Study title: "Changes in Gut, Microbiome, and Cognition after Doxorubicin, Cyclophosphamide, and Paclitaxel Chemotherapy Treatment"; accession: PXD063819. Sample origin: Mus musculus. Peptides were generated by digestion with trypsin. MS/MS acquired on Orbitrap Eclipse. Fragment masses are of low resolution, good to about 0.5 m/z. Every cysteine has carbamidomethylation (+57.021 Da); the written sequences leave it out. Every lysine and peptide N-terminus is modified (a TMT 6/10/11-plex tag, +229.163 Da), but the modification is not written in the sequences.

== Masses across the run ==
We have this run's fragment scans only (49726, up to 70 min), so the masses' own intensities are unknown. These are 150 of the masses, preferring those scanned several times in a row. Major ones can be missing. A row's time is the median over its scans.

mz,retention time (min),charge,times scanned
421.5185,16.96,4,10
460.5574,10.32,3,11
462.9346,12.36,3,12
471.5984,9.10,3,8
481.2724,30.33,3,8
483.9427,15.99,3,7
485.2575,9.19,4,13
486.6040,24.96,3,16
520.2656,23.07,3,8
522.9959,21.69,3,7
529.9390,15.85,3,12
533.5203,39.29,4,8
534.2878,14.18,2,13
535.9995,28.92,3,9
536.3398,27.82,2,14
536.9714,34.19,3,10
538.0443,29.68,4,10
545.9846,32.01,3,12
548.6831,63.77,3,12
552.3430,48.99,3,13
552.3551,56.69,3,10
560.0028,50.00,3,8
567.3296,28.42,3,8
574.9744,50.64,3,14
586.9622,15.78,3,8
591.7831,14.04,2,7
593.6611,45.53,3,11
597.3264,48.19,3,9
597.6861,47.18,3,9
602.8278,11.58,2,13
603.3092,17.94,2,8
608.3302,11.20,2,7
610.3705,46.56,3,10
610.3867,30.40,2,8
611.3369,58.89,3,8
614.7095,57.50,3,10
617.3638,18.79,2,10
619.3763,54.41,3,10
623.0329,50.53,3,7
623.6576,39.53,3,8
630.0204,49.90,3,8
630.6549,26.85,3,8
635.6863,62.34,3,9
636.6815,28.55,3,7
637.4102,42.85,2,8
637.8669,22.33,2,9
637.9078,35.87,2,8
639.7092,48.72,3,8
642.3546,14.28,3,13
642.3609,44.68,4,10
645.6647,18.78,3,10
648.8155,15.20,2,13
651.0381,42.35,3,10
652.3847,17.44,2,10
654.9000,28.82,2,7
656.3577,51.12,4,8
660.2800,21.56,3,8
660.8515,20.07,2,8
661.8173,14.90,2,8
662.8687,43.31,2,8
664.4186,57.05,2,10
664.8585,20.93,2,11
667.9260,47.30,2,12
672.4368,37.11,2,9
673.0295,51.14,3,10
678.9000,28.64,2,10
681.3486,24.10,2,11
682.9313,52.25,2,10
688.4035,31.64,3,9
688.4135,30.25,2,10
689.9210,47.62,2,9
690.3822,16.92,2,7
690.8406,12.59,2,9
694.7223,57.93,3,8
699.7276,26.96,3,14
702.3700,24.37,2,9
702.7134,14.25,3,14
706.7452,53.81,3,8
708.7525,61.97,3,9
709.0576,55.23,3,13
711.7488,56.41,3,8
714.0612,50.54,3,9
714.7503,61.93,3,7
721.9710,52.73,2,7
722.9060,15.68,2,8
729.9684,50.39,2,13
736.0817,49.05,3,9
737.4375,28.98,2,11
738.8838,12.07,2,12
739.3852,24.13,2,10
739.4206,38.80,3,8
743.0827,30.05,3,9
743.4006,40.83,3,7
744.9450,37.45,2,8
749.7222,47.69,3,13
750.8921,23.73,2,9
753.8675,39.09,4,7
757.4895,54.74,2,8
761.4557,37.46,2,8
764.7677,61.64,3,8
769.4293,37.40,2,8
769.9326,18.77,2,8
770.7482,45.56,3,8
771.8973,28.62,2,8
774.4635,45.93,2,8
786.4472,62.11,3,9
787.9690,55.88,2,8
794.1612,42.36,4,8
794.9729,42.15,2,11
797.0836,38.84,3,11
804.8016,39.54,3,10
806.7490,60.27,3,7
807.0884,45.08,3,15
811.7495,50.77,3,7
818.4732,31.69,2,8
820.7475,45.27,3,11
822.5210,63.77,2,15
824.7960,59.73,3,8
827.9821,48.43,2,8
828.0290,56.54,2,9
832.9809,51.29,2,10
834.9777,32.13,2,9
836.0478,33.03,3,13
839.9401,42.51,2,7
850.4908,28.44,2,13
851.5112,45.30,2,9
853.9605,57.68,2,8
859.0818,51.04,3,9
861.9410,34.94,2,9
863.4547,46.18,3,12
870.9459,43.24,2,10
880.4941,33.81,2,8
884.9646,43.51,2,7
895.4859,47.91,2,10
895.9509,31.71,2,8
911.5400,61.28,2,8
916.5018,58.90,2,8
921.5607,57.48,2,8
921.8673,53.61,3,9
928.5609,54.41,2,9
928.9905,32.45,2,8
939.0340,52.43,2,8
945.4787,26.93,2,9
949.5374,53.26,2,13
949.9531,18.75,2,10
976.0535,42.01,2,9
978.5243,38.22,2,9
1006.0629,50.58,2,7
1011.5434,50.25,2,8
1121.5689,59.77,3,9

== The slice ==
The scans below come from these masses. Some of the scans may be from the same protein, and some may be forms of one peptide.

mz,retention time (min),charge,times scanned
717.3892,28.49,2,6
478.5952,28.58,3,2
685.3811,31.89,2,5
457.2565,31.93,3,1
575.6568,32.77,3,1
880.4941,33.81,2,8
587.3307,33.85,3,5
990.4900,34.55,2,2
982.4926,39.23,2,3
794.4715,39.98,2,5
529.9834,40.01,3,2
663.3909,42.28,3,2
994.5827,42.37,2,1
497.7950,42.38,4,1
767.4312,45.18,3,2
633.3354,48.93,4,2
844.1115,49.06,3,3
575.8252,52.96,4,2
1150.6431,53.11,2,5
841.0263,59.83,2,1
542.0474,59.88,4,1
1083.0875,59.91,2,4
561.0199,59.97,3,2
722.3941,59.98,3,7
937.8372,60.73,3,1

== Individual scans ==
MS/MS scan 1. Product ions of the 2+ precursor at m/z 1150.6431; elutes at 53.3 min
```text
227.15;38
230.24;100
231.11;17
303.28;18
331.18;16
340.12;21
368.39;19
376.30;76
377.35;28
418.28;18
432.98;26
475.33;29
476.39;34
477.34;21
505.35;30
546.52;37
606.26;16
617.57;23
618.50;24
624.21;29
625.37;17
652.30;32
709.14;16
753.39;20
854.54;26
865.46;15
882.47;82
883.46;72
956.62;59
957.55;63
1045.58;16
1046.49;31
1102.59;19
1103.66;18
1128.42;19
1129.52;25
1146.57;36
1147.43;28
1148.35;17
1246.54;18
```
Assignments: 376.30 is y1, 475.33 is y2, 546.52 is y3, 617.57 is y4, 956.62 is y7, 331.18 is b1, 418.28 is b2, 505.35 is b3, 652.30 is b4, 753.39 is b5, 882.47 is b6, 1045.58 is b7, 1146.57 is b8, 865.46 is b6-NH3, 303.28 is a1, 854.54 is a6, 377.35 is y1 13C, 1147.43 is b8 13C
Top candidate: TSSFTEYTVVPEIAAVK [confident, 99%]

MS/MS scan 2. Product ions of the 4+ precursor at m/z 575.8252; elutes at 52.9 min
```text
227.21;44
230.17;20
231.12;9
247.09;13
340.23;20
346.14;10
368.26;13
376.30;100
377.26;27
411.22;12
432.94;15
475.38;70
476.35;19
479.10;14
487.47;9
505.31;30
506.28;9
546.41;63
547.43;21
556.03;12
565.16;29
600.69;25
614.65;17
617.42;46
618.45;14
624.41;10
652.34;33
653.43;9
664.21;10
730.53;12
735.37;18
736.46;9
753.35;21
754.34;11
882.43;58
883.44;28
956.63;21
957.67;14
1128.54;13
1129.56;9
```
Same neutral mass as scan 1, at another charge and at about the same time. Recurring here: scan 1's b4, b5, b6, y1, y2, y3, y4 and y7.
Assignments: 376.30 is y1, 475.38 is y2, 546.41 is y3, 617.42 is y4, 730.53 is y5, 956.63 is y7, 479.10 is y7 2+, 505.31 is b3, 652.34 is b4, 753.35 is b5, 882.43 is b6, 735.37 is b5-H2O, 1128.54 is b8-H2O, 624.41 is a4, 377.26 is y1 13C, 476.35 is y2 13C, 506.28 is b3 13C, 547.43 is y3 13C, 618.45 is y4 13C, 653.43 is b4 13C, 736.46 is b5-H2O 13C, 754.34 is b5 13C, 883.44 is b6 13C, 957.67 is y7 13C, 1129.56 is b8-H2O 13C
Top candidate: TSSFTEYTVVPEIAAVK [confident, 99%]

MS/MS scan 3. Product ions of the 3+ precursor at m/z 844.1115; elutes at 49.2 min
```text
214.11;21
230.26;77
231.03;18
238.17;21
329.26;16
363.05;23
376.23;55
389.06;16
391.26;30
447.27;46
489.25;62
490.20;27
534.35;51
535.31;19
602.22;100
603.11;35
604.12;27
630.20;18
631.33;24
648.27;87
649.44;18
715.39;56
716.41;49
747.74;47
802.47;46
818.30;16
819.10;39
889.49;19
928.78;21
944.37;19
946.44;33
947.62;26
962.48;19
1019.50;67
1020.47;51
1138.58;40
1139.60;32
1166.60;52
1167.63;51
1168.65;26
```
Assignments: 376.23 is y1, 447.27 is y2, 534.35 is y3, 648.27 is y4, 889.49 is y7, 946.44 is y8, 329.26 is b1, 489.25 is b2, 602.22 is b3, 715.39 is b4, 802.47 is b5, 962.48 is b6, 1019.50 is b7, 631.33 is y4-NH3, 944.37 is b6-H2O, 1166.60 is y10 or b8, 490.20 is b2 13C, 535.31 is y3 13C, 603.11 is b3 13C, 649.44 is y4 13C, 1020.47 is b7 13C
Top candidate: VCLISCGFPTGYGAAVNSAK [confident, 99%]

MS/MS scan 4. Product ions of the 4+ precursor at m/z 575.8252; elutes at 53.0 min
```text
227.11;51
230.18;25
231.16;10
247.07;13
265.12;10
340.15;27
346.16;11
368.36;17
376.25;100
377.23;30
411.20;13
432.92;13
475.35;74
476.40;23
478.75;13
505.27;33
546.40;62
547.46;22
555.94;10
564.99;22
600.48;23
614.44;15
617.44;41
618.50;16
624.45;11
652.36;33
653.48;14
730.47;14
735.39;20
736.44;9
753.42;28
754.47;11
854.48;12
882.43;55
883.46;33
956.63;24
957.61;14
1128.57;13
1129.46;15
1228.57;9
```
The same precursor as scan 2 and at about the same time. Recurring here: that scan's b6, y1, y2, y3, y4, y5, y7 and y7 2+.
Assignments: 376.25 is y1, 475.35 is y2, 546.40 is y3, 617.44 is y4, 730.47 is y5, 956.63 is y7, 478.75 is y7 2+, 505.27 is b3, 652.36 is b4, 753.42 is b5, 882.43 is b6, 600.48 is y4-NH3, 735.39 is b5-H2O, 1128.57 is b8-H2O, 564.99 is b8-H2O 2+, 614.44 is b9-H2O 2+, 854.48 is a6, 377.23 is y1 13C, 476.40 is y2 13C, 547.46 is y3 13C, 618.50 is y4 13C, 653.48 is b4 13C, 736.44 is b5-H2O 13C, 754.47 is b5 13C, 883.46 is b6 13C, 957.61 is y7 13C
Top candidate: TSSFTEYTVVPEIAAVK [confident, 99%]

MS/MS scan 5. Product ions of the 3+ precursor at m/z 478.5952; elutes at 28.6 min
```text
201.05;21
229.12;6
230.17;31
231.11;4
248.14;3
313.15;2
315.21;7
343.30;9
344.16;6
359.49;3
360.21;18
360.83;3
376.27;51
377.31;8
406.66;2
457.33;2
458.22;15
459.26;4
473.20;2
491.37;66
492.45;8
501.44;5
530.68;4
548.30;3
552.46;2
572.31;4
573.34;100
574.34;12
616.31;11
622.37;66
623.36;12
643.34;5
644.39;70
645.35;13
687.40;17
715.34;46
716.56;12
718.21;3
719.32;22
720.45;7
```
Assignments: 376.27 is y1, 491.37 is y2, 622.37 is y3, 719.32 is y4, 360.21 is y4 2+, 343.30 is b1, 458.22 is b2, 573.34 is b3, 644.39 is b4, 715.34 is b5, 406.66 is b6 2+, 315.21 is a1, 377.31 is y1 13C, 459.26 is b2 13C, 492.45 is y2 13C, 574.34 is b3 13C, 623.36 is y3 13C, 645.35 is b4 13C, 720.45 is y4 13C
Top candidate: IDDAAPMDK [confident, 99%]

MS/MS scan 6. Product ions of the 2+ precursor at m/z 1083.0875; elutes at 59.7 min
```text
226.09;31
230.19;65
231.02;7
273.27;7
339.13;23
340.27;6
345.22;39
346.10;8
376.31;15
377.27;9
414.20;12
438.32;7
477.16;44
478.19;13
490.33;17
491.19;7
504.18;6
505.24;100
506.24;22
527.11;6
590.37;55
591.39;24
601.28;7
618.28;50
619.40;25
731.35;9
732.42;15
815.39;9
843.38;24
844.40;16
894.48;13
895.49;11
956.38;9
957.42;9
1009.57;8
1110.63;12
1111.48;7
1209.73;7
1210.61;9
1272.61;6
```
Assignments: 376.31 is y1, 490.33 is y2, 731.35 is y4, 894.48 is y5, 1009.57 is y6, 1110.63 is y7, 1209.73 is y8, 345.22 is b1, 505.24 is b2, 843.38 is b5, 956.38 is b6, 477.16 is a2, 590.37 is a3, 815.39 is a5, 618.28 is y3 or b3, 491.19 is y2 13C, 506.24 is b2 13C, 844.40 is b5 13C, 1111.48 is y7 13C
Top candidate: DCIPQIVTDYLQNK [confident, 99%]

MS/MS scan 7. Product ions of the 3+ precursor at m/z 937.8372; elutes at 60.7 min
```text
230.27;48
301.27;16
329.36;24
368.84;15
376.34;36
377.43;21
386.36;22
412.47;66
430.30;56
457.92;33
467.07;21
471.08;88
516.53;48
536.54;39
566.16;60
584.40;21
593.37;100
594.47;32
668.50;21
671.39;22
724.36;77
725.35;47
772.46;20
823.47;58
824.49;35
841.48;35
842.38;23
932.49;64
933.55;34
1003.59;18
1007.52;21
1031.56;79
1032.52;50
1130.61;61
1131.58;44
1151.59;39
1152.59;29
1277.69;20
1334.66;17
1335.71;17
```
Assignments: 376.34 is y1, 593.37 is y3, 724.36 is y4, 823.47 is y5, 412.47 is y5 2+, 1007.52 is y7, 1151.59 is y9, 841.48 is y15 2+, 329.36 is b1, 430.30 is b2, 584.40 is b4, 671.39 is b5, 772.46 is b6, 932.49 is b7, 1031.56 is b8, 1130.61 is b9, 1277.69 is b10, 1334.66 is b11, 301.27 is a1, 1003.59 is a8, 594.47 is y3 13C, 725.35 is y4 13C, 824.49 is y5 13C, 933.55 is b7 13C, 1032.52 is b8 13C, 1131.58 is b9 13C, 1152.59 is y9 13C, 1335.71 is b11 13C
Top candidate: VTPGSTCVVFGLGGVGSAIVMGCK [confident, 99%]

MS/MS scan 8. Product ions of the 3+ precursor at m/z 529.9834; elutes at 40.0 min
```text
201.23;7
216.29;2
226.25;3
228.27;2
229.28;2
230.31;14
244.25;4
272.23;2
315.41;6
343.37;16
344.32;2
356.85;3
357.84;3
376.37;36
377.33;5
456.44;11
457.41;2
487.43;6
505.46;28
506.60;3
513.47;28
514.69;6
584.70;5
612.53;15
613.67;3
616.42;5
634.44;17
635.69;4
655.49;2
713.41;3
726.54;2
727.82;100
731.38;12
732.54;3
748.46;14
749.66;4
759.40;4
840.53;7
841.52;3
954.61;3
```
Assignments: 376.37 is y1, 505.46 is y2, 634.44 is y3, 748.46 is y4, 343.37 is b1, 456.44 is b2, 513.47 is b3, 612.53 is b4, 840.53 is b6, 954.61 is b7, 487.43 is y2-H2O, 616.42 is y3-H2O, 731.38 is y4-NH3, 315.41 is a1, 377.33 is y1 13C, 457.41 is b2 13C, 506.60 is y2 13C, 613.67 is b4 13C, 732.54 is y4-NH3 13C, 749.66 is y4 13C, 841.52 is b6 13C
Top candidate: IIGVDINEEK [confident, 99%]

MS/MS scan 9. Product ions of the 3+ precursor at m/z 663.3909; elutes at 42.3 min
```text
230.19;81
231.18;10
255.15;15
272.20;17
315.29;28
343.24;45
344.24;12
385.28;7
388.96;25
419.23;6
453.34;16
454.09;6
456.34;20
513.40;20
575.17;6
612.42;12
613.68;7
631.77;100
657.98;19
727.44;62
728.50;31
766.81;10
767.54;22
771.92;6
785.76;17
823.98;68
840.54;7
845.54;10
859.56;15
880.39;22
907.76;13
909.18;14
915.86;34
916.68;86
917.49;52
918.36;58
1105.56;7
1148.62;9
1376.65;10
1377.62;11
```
Compared with scan 8, this peptide measures about 400.22 Da heavier. Recurring here: that scan's b1, b2, b3, b4 and b6. Shifted by that mass: that scan's y4 to 1148.62 (y7 here).
Assignments: 272.20 is y2, 419.23 is y3, 388.96 is y4 2+, 453.34 is y5 2+, 1148.62 is y7, 575.17 is y7 2+, 631.77 is y8 2+, 1376.65 is y9, 766.81 is y11 2+, 343.24 is b1, 456.34 is b2, 513.40 is b3, 612.42 is b4, 727.44 is b5, 840.54 is b6, 785.76 is b10 2+, 907.76 is b12 2+, 255.15 is y2-NH3, 315.29 is a1, 728.50 is b5 13C
Top candidate: IIGVDINEEKFPR [confident, 99%]

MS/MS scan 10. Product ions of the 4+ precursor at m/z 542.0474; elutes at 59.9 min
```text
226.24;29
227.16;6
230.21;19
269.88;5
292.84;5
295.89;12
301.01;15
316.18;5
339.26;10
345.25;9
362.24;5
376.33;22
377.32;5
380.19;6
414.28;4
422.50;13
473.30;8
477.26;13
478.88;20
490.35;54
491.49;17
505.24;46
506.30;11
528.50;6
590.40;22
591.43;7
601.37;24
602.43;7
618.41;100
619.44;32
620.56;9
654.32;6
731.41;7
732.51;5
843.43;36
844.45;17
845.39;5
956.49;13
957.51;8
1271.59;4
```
The same neutral mass as scan 6, at another charge and at about the same time. Recurring here: scan 6's b1, b2, b5, b6, y1, y2 and y4.
Assignments: 376.33 is y1, 490.35 is y2, 618.41 is y3, 731.41 is y4, 345.25 is b1, 505.24 is b2, 843.43 is b5, 422.50 is b5 2+, 956.49 is b6, 478.88 is b6 2+, 528.50 is b7 2+, 1271.59 is b9, 473.30 is y2-NH3, 601.37 is y3-NH3, 477.26 is a2, 590.40 is a3, 377.32 is y1 13C, 491.49 is y2 13C, 506.30 is b2 13C, 602.43 is y3-NH3 13C, 619.44 is y3 13C, 844.45 is b5 13C, 957.51 is b6 13C
Top candidate: DCIPQIVTDYLQNK [confident, 99%]

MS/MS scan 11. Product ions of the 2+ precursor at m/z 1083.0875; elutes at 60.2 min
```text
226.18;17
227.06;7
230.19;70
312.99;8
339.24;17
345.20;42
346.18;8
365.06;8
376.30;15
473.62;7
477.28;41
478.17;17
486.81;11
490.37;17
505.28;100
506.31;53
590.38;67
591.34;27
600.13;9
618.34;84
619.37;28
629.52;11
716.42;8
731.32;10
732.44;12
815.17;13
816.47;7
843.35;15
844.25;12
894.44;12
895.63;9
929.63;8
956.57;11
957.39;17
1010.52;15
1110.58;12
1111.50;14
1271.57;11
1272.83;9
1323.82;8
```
The same precursor as scan 6. Shared peaks include scan 6's b2, b5, b6, y1, y2, y4, y5 and y7.
Assignments: 376.30 is y1, 490.37 is y2, 731.32 is y4, 894.44 is y5, 1110.58 is y7, 345.20 is b1, 505.28 is b2, 843.35 is b5, 956.57 is b6, 1271.57 is b9, 477.28 is a2, 590.38 is a3, 618.34 is y3 or b3
Top candidate: DCIPQIVTDYLQNK [confident, 99%]

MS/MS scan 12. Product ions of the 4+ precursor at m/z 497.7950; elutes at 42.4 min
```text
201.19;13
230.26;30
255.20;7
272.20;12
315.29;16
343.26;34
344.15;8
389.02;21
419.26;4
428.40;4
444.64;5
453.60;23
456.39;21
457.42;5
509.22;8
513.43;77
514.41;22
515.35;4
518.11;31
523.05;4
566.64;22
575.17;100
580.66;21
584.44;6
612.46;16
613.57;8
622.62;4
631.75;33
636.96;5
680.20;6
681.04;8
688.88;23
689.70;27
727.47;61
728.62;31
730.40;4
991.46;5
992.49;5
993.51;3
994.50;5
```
The same neutral mass as scan 9, in a different charge state and at about the same time. Recurring here: scan 9's b3, b4, b5, y2, y3, y4 2+, y7 2+ and y8 2+.
Assignments: 272.20 is y2, 419.26 is y3, 389.02 is y4 2+, 518.11 is y6 2+, 575.17 is y7 2+, 631.75 is y8 2+, 688.88 is y9 2+, 343.26 is b1, 456.39 is b2, 513.43 is b3, 612.46 is b4, 727.47 is b5, 255.20 is y2-NH3, 315.29 is a1, 428.40 is a2, 584.44 is a4, 453.60 is y5 2+ or y9-H2O 3+, 457.42 is b2 13C, 514.41 is b3 13C, 613.57 is b4 13C, 728.62 is b5 13C
Top candidate: IIGVDINEEKFPR [confident, 99%]

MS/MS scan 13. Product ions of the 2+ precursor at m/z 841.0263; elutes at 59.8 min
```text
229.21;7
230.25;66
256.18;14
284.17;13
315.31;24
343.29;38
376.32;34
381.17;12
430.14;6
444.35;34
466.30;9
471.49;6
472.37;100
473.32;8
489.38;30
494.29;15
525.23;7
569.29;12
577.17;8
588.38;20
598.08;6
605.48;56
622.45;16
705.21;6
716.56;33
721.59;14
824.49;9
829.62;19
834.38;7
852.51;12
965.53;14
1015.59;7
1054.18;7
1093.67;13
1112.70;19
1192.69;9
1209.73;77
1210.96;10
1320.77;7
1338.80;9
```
Assignments: 376.32 is y1, 489.38 is y2, 588.38 is y3, 716.56 is y4, 829.62 is y5, 1015.59 is y6, 1112.70 is y7, 1209.73 is y8, 605.48 is y8 2+, 1338.80 is y9, 343.29 is b1, 472.37 is b2, 569.29 is b3, 852.51 is b5, 965.53 is b6, 1093.67 is b7, 1192.69 is b8, 471.49 is y2-H2O, 1320.77 is y9-H2O, 834.38 is b5-H2O, 315.31 is a1, 444.35 is a2, 824.49 is a5, 473.32 is b2 13C
Top candidate: LEPPWIQVLK [confident, 99%]

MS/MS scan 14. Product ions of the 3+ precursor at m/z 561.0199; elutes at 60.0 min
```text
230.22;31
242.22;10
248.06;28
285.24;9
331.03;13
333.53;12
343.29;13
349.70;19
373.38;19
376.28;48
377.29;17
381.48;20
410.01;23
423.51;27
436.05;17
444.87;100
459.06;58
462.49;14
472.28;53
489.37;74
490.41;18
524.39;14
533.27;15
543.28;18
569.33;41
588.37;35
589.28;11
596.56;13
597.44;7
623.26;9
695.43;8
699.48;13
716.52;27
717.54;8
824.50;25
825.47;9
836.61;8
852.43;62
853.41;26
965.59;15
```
The same neutral mass as scan 13, in a different charge state and at about the same time. Shared peaks include scan 13's b2, b3, b5, b6, y1, y2, y3 and y4.
Assignments: 376.28 is y1, 489.37 is y2, 588.37 is y3, 716.52 is y4, 343.29 is b1, 472.28 is b2, 569.33 is b3, 852.43 is b5, 965.59 is b6, 699.48 is y4-NH3, 377.29 is y1 13C, 490.41 is y2 13C, 589.28 is y3 13C, 717.54 is y4 13C, 853.41 is b5 13C
Top candidate: LEPPWIQVLK [confident, 99%]

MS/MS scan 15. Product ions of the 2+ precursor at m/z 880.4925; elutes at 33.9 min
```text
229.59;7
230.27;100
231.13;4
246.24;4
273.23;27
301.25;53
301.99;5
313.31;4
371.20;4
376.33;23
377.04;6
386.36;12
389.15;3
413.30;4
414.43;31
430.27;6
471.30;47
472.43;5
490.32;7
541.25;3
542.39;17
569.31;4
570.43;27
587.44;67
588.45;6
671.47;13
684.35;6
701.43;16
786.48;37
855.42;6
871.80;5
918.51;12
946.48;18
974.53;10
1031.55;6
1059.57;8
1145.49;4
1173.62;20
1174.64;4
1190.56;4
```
Assignments: 376.33 is y1, 490.32 is y2, 587.44 is y3, 701.43 is y4, 974.53 is y6, 1190.56 is y8, 301.25 is b1, 414.43 is b2, 471.30 is b3, 570.43 is b4, 671.47 is b5, 786.48 is b6, 946.48 is b7, 1059.57 is b8, 1173.62 is b9, 569.31 is y3-H2O, 684.35 is y4-NH3, 273.23 is a1, 386.36 is a2, 542.39 is a4, 918.51 is a7, 1031.55 is a8, 472.43 is b3 13C, 588.45 is y3 13C, 1174.64 is b9 13C
Top candidate: ALGVTDCLNPNK [confident, 99%]

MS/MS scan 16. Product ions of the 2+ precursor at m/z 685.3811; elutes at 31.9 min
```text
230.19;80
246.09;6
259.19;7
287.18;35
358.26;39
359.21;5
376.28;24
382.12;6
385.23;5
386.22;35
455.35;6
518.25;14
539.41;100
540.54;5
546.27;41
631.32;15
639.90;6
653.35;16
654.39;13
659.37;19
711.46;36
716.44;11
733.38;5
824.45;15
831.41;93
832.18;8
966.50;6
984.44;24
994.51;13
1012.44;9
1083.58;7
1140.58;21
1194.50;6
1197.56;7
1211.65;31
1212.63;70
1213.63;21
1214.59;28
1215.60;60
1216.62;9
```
Assignments: 376.28 is y1, 539.41 is y2, 654.39 is y3, 711.46 is y4, 824.45 is y5, 984.44 is y6, 1083.58 is y7, 287.18 is b1, 386.22 is b2, 546.27 is b3, 659.37 is b4, 716.44 is b5, 831.41 is b6, 994.51 is b7, 259.19 is a1, 358.26 is a2, 518.25 is a3, 631.32 is a4, 540.54 is y2 13C
Top candidate: GVCLGDYK [confident, 99%]

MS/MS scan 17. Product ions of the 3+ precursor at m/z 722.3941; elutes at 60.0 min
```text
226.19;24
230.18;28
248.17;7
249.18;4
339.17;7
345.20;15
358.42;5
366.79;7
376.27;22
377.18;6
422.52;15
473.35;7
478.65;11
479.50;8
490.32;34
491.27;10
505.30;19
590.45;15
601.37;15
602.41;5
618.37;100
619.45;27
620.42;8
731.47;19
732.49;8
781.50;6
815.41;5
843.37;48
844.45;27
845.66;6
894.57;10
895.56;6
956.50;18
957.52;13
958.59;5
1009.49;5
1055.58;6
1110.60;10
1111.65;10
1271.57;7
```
Same neutral mass as scan 6, in a different charge state and at about the same time. Shared peaks include scan 6's b5, b6, y1, y2, y4, y5, y6 and y7.
Assignments: 376.27 is y1, 490.32 is y2, 618.37 is y3, 731.47 is y4, 894.57 is y5, 1009.49 is y6, 1110.60 is y7, 345.20 is b1, 843.37 is b5, 956.50 is b6, 1055.58 is b7, 1271.57 is b9, 473.35 is y2-NH3, 601.37 is y3-NH3, 590.45 is a3, 815.41 is a5, 505.30 is b2 or y6 2+, 377.18 is y1 13C, 491.27 is y2 13C, 602.41 is y3-NH3 13C, 619.45 is y3 13C, 732.49 is y4 13C, 844.45 is b5 13C, 957.52 is b6 13C
Top candidate: DCIPQIVTDYLQNK [confident, 99%]

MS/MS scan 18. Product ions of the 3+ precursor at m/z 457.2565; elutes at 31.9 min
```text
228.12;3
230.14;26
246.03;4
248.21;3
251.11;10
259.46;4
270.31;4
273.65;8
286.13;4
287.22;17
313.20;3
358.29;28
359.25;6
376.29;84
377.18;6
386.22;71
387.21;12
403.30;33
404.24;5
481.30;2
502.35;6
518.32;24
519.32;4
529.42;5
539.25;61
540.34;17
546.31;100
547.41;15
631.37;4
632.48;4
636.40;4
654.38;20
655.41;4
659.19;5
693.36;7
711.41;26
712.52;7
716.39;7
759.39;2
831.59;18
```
The same neutral mass as scan 16, at another charge and at about the same time. Shared peaks include scan 16's b1, b2, b3, b5, y1, y2, y3 and y4.
Assignments: 376.29 is y1, 539.25 is y2, 270.31 is y2 2+, 654.38 is y3, 711.41 is y4, 287.22 is b1, 386.22 is b2, 546.31 is b3, 716.39 is b5, 636.40 is y3-H2O, 693.36 is y4-H2O, 518.32 is a3, 358.29 is a2 or y1-H2O, 377.18 is y1 13C, 387.21 is b2 13C, 540.34 is y2 13C, 547.41 is b3 13C, 655.41 is y3 13C, 712.52 is y4 13C
Top candidate: GVCLGDYK [confident, 99%]

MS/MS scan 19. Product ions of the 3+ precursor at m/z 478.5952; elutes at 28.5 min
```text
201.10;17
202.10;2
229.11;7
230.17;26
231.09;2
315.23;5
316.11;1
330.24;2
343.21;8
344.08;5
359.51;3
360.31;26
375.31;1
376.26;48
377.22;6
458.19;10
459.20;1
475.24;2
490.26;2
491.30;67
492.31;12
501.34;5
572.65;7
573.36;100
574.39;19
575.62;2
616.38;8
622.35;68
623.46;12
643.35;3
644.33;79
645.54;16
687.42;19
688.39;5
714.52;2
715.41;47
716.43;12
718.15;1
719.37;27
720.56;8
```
Same precursor as scan 5 and at about the same time. The peaks in common include scan 5's b3, b4, b5, y1, y2, y3, y4 and y4 2+.
Assignments: 376.26 is y1, 491.30 is y2, 622.35 is y3, 719.37 is y4, 360.31 is y4 2+, 343.21 is b1, 458.19 is b2, 573.36 is b3, 644.33 is b4, 715.41 is b5, 315.23 is a1, 377.22 is y1 13C, 459.20 is b2 13C, 492.31 is y2 13C, 574.39 is b3 13C, 623.46 is y3 13C, 716.43 is b5 13C, 720.56 is y4 13C
Top candidate: IDDAAPMDK [confident, 99%]

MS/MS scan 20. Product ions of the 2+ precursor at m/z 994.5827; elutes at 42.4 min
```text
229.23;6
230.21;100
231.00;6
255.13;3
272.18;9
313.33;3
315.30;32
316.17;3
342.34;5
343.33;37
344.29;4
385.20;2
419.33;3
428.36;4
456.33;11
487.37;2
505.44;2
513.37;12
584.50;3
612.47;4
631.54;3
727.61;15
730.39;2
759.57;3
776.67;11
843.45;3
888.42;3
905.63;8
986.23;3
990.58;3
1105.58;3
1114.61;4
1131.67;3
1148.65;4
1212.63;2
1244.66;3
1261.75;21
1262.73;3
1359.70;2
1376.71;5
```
Same neutral mass as scan 9, in a different charge state and at about the same time. Shared peaks include scan 9's b3, b4, b5, y2, y3, y7, y8 2+ and y9.
Assignments: 272.18 is y2, 419.33 is y3, 776.67 is y4, 905.63 is y5, 1148.65 is y7, 1261.75 is y8, 631.54 is y8 2+, 1376.71 is y9, 343.33 is b1, 456.33 is b2, 513.37 is b3, 612.47 is b4, 727.61 is b5, 1212.63 is b9, 255.13 is y2-NH3, 759.57 is y4-NH3, 1131.67 is y7-NH3, 1244.66 is y8-NH3, 1359.70 is y9-NH3, 315.30 is a1, 428.36 is a2, 584.50 is a4, 1262.73 is y8 13C
Top candidate: IIGVDINEEKFPR [confident, 99%]

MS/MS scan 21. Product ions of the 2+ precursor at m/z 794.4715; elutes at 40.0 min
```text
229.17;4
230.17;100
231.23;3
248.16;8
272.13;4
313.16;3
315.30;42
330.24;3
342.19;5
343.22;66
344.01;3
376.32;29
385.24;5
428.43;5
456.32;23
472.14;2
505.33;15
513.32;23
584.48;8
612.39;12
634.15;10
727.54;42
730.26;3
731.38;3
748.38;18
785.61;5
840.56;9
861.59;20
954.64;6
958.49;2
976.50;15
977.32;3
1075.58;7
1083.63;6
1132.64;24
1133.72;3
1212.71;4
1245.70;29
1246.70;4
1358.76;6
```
Same neutral mass as scan 8, in a different charge state and at about the same time. Recurring here: scan 8's b2, b3, b4, b6, b7, y1, y2 and y4.
Assignments: 376.32 is y1, 505.33 is y2, 748.38 is y4, 861.59 is y5, 976.50 is y6, 1075.58 is y7, 1132.64 is y8, 1245.70 is y9, 343.22 is b1, 456.32 is b2, 513.32 is b3, 612.39 is b4, 727.54 is b5, 840.56 is b6, 954.64 is b7, 1083.63 is b8, 1212.71 is b9, 731.38 is y4-NH3, 958.49 is y6-H2O, 315.30 is a1, 428.43 is a2, 584.48 is a4, 785.61 is precursor-H2O 2+, 977.32 is y6 13C, 1133.72 is y8 13C, 1246.70 is y9 13C
Top candidate: IIGVDINEEK [confident, 99%]

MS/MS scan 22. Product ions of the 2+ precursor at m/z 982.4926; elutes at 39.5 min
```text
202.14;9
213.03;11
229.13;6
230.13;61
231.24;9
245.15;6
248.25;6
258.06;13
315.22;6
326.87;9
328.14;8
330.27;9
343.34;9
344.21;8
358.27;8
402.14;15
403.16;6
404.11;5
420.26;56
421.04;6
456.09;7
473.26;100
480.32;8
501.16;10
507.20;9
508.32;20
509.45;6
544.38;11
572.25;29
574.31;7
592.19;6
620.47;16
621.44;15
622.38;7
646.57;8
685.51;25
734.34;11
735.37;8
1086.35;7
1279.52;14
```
Assignments: 420.26 is y4, 1279.52 is y12, 358.27 is b1, 473.26 is b2, 572.25 is b3, 685.51 is b4, 245.15 is y2-NH3, 402.14 is y4-H2O, 330.27 is a1, 544.38 is a3
Top candidate: QDVLPCSGVMLDGTSR [fairly confident, 90%]

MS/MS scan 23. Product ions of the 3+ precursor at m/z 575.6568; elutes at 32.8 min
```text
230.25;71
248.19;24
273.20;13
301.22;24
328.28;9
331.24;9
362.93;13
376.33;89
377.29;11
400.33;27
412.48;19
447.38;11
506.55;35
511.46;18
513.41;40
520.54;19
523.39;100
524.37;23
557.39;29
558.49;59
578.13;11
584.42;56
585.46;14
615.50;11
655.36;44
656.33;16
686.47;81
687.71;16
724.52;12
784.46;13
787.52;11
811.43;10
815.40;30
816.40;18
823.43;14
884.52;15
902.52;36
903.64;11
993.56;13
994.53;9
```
Assignments: 376.33 is y1, 523.39 is y2, 686.47 is y3, 823.43 is y4, 412.48 is y4 2+, 301.22 is b1, 400.33 is b2, 513.41 is b3, 584.42 is b4, 655.36 is b5, 328.28 is b5 2+, 815.40 is b6, 902.52 is b7, 520.54 is b8 2+, 884.52 is b7-H2O, 511.46 is b8-H2O 2+, 273.20 is a1, 377.29 is y1 13C, 524.37 is y2 13C, 585.46 is b4 13C, 656.33 is b5 13C, 816.40 is b6 13C, 903.64 is b7 13C
Top candidate: AVLAACSHYFK [confident, 99%]

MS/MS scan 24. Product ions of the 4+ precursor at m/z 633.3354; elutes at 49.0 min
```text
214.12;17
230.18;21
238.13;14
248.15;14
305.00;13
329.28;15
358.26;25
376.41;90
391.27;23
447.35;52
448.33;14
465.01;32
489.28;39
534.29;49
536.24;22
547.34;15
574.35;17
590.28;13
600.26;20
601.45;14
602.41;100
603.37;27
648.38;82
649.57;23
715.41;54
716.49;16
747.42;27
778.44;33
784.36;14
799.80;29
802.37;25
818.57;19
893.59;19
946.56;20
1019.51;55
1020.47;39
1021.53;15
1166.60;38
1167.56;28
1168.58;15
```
The same neutral mass as scan 3, at another charge and at about the same time. Recurring here: that scan's b4, b5, b7, y1, y2, y3, y4 and y8.
Assignments: 376.41 is y1, 447.35 is y2, 534.29 is y3, 648.38 is y4, 747.42 is y5, 818.57 is y6, 946.56 is y8, 329.28 is b1, 489.28 is b2, 602.41 is b3, 715.41 is b4, 802.37 is b5, 1019.51 is b7, 574.35 is a3, 358.26 is y1-H2O or b4 2+, 1166.60 is y10 or b8, 448.33 is y2 13C, 603.37 is b3 13C, 649.57 is y4 13C, 716.49 is b4 13C, 1020.47 is b7 13C
Top candidate: VCLISCGFPTGYGAAVNSAK [confident, 99%]

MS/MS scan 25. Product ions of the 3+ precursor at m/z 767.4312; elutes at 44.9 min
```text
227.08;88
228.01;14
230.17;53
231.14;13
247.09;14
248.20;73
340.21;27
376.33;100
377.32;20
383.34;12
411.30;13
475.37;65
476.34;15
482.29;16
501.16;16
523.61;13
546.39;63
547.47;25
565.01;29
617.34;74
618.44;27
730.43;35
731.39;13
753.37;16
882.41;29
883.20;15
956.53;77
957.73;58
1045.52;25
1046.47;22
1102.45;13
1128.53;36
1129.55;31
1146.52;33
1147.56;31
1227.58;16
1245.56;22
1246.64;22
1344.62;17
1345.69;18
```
The same neutral mass as scan 2, at another charge, but 8 min earlier. The peaks in common include scan 2's b5, b6, y1, y2, y3, y4, y5 and y7.
Assignments: 376.33 is y1, 475.37 is y2, 546.39 is y3, 617.34 is y4, 730.43 is y5, 956.53 is y7, 753.37 is b5, 882.41 is b6, 1045.52 is b7, 1146.52 is b8, 1245.56 is b9, 1344.62 is b10, 1128.53 is b8-H2O, 565.01 is b8-H2O 2+, 1227.58 is b9-H2O, 377.32 is y1 13C, 476.34 is y2 13C, 547.47 is y3 13C, 618.44 is y4 13C, 731.39 is y5 13C, 1129.55 is b8-H2O 13C, 1246.64 is b9 13C, 1345.69 is b10 13C
Top candidate: TSSFTEYTVVPEIAAVK [confident, 99%]

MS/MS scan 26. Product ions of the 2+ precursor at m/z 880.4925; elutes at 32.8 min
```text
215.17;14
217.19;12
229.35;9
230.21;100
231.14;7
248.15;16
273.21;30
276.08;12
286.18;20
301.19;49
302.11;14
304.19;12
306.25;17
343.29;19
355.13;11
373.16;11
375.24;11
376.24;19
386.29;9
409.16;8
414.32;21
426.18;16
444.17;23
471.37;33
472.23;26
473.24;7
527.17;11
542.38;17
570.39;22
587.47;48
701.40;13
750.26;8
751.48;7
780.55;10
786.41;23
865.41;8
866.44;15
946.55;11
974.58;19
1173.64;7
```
Same precursor as scan 15. Recurring here: that scan's b4, b6, b7, b9, y1, y3, y4 and y6.
Assignments: 376.24 is y1, 587.47 is y3, 701.40 is y4, 974.58 is y6, 301.19 is b1, 414.32 is b2, 471.37 is b3, 570.39 is b4, 786.41 is b6, 946.55 is b7, 1173.64 is b9, 273.21 is a1, 386.29 is a2, 542.38 is a4
Top candidate: ALGVTDCLNPNK [confident, 99%]

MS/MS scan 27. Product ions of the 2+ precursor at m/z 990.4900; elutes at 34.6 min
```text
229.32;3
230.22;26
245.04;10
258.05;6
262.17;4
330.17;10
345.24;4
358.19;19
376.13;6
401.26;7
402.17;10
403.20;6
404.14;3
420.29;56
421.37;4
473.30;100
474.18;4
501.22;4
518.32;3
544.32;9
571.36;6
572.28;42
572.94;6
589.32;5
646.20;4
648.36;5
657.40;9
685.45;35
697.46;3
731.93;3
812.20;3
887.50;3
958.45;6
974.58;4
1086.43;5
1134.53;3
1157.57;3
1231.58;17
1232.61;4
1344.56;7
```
Against scan 22, the neutral mass is about 15.99 Da heavier. The peaks in common include scan 22's b1, b2, b3, b4 and y4.
Assignments: 262.17 is y2, 420.29 is y4, 648.36 is y6, 358.19 is b1, 473.30 is b2, 572.28 is b3, 685.45 is b4, 1086.43 is b8, 245.04 is y2-NH3, 345.24 is y3-H2O, 402.17 is y4-H2O, 518.32 is y5-NH3, 330.17 is a1, 544.32 is a3, 657.40 is a4, 1157.57 is a9, 421.37 is y4 13C, 474.18 is b2 13C
Top candidate: QDVLPCSGVM[Oxidation]LDGTSR [confident, 99%]

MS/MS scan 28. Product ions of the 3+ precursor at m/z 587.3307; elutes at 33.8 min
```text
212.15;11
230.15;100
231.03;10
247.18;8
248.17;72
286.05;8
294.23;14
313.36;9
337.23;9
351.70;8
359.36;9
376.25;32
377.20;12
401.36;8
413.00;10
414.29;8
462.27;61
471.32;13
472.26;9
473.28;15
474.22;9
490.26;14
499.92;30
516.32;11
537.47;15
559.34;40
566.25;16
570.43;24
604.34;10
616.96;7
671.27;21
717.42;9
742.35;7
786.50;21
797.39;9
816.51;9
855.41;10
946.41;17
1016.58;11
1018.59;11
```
The same neutral mass as scan 15, at another charge and at about the same time. Recurring here: scan 15's b2, b3, b4, b5, b6, b7, y1 and y2.
Assignments: 376.25 is y1, 490.26 is y2, 294.23 is y3 2+, 414.29 is b2, 471.32 is b3, 570.43 is b4, 286.05 is b4 2+, 671.27 is b5, 786.50 is b6, 946.41 is b7, 473.28 is y2-NH3, 797.39 is y5-NH3
Top candidate: ALGVTDCLNPNK [confident, 99%]

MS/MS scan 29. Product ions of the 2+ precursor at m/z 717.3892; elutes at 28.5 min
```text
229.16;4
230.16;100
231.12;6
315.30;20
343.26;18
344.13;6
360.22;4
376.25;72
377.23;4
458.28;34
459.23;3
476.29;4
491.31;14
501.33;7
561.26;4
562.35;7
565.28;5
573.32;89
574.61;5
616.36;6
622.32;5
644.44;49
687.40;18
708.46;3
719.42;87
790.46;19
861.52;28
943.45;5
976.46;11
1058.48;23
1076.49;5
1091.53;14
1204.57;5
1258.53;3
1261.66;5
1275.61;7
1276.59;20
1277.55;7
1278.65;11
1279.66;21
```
Same neutral mass as scan 5, at another charge and at about the same time. The peaks in common include scan 5's b2, b3, b4, y1, y2, y3, y4 and y4 2+.
Assignments: 376.25 is y1, 491.31 is y2, 622.32 is y3, 719.42 is y4, 360.22 is y4 2+, 790.46 is y5, 861.52 is y6, 976.46 is y7, 1091.53 is y8, 343.26 is b1, 458.28 is b2, 573.32 is b3, 644.44 is b4, 943.45 is b7, 1058.48 is b8, 315.30 is a1, 616.36 is a4, 687.40 is a5, 708.46 is precursor-H2O 2+, 377.23 is y1 13C, 459.23 is b2 13C
Top candidate: IDDAAPMDK [confident, 99%]

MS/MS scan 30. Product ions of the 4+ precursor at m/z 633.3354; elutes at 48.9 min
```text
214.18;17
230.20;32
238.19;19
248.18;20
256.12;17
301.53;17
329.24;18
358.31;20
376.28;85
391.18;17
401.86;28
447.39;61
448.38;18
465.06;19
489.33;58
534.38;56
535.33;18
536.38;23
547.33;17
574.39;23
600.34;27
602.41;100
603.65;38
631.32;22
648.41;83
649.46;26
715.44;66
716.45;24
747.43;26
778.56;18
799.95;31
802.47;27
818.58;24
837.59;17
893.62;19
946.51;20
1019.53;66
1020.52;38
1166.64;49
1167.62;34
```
Same precursor as scan 24 and at about the same time. The peaks in common include that scan's b7, y1, y2, y3, y4, y5, y6 and y8.
Assignments: 376.28 is y1, 447.39 is y2, 534.38 is y3, 648.41 is y4, 747.43 is y5, 818.58 is y6, 946.51 is y8, 329.24 is b1, 489.33 is b2, 602.41 is b3, 715.44 is b4, 802.47 is b5, 401.86 is b5 2+, 1019.53 is b7, 631.32 is y4-NH3, 574.39 is a3, 358.31 is y1-H2O or b4 2+, 1166.64 is y10 or b8, 448.38 is y2 13C, 535.33 is y3 13C, 649.46 is y4 13C, 716.45 is b4 13C, 1020.52 is b7 13C
Top candidate: VCLISCGFPTGYGAAVNSAK [confident, 99%]

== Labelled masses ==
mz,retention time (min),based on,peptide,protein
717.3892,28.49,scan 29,IDDAAPMDK,Adh6a
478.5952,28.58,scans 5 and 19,IDDAAPMDK,Adh6a
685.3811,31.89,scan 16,GVCLGDYK,Adh6a
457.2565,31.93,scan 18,GVCLGDYK,Adh6a
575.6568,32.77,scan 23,AVLAACSHYFK,Zbtb7b
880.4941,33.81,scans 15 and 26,ALGVTDCLNPNK,Adh6a
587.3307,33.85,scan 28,ALGVTDCLNPNK,Adh6a
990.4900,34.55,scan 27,QDVLPCSGVM[Oxidation]LDGTSR,Adh6a
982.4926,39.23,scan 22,QDVLPCSGVMLDGTSR,Adh6a
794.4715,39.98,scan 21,IIGVDINEEK,Adh6a
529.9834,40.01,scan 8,IIGVDINEEK,Adh6a
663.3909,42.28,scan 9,IIGVDINEEKFPR,Adh6a
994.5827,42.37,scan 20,IIGVDINEEKFPR,Adh6a
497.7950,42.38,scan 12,IIGVDINEEKFPR,Adh6a
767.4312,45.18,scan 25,TSSFTEYTVVPEIAAVK,Adh6a
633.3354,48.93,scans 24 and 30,VCLISCGFPTGYGAAVNSAK,Adh6a
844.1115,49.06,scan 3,VCLISCGFPTGYGAAVNSAK,Adh6a
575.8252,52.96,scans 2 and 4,TSSFTEYTVVPEIAAVK,Adh6a
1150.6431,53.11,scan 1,TSSFTEYTVVPEIAAVK,Adh6a
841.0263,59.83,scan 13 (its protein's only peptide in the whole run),LEPPWIQVLK,Fcgr2 (rests on one peptide)
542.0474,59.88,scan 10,DCIPQIVTDYLQNK,Adh6a
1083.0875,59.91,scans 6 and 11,DCIPQIVTDYLQNK,Adh6a
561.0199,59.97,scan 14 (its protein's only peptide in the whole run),LEPPWIQVLK,Fcgr2 (rests on one peptide)
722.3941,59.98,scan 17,DCIPQIVTDYLQNK,Adh6a
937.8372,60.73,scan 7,VTPGSTCVVFGLGGVGSAIVMGCK,Adh6a

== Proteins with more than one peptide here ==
- Scans 1, 2, 3, 4, 5, 6, 7, 8, 9, 10, 11, 12, 15, 16, 17, 18, 19, 20, 21, 22, 24, 25, 26, 27, 28, 29 and 30: 10 peptides of Alcohol dehydrogenase 6A (class V) (Adh6a, E9Q5Z6). These scans cover residues 115-130, 144-213, 220-232, 235-246, 317-324 and 327-340 of its 375 residues.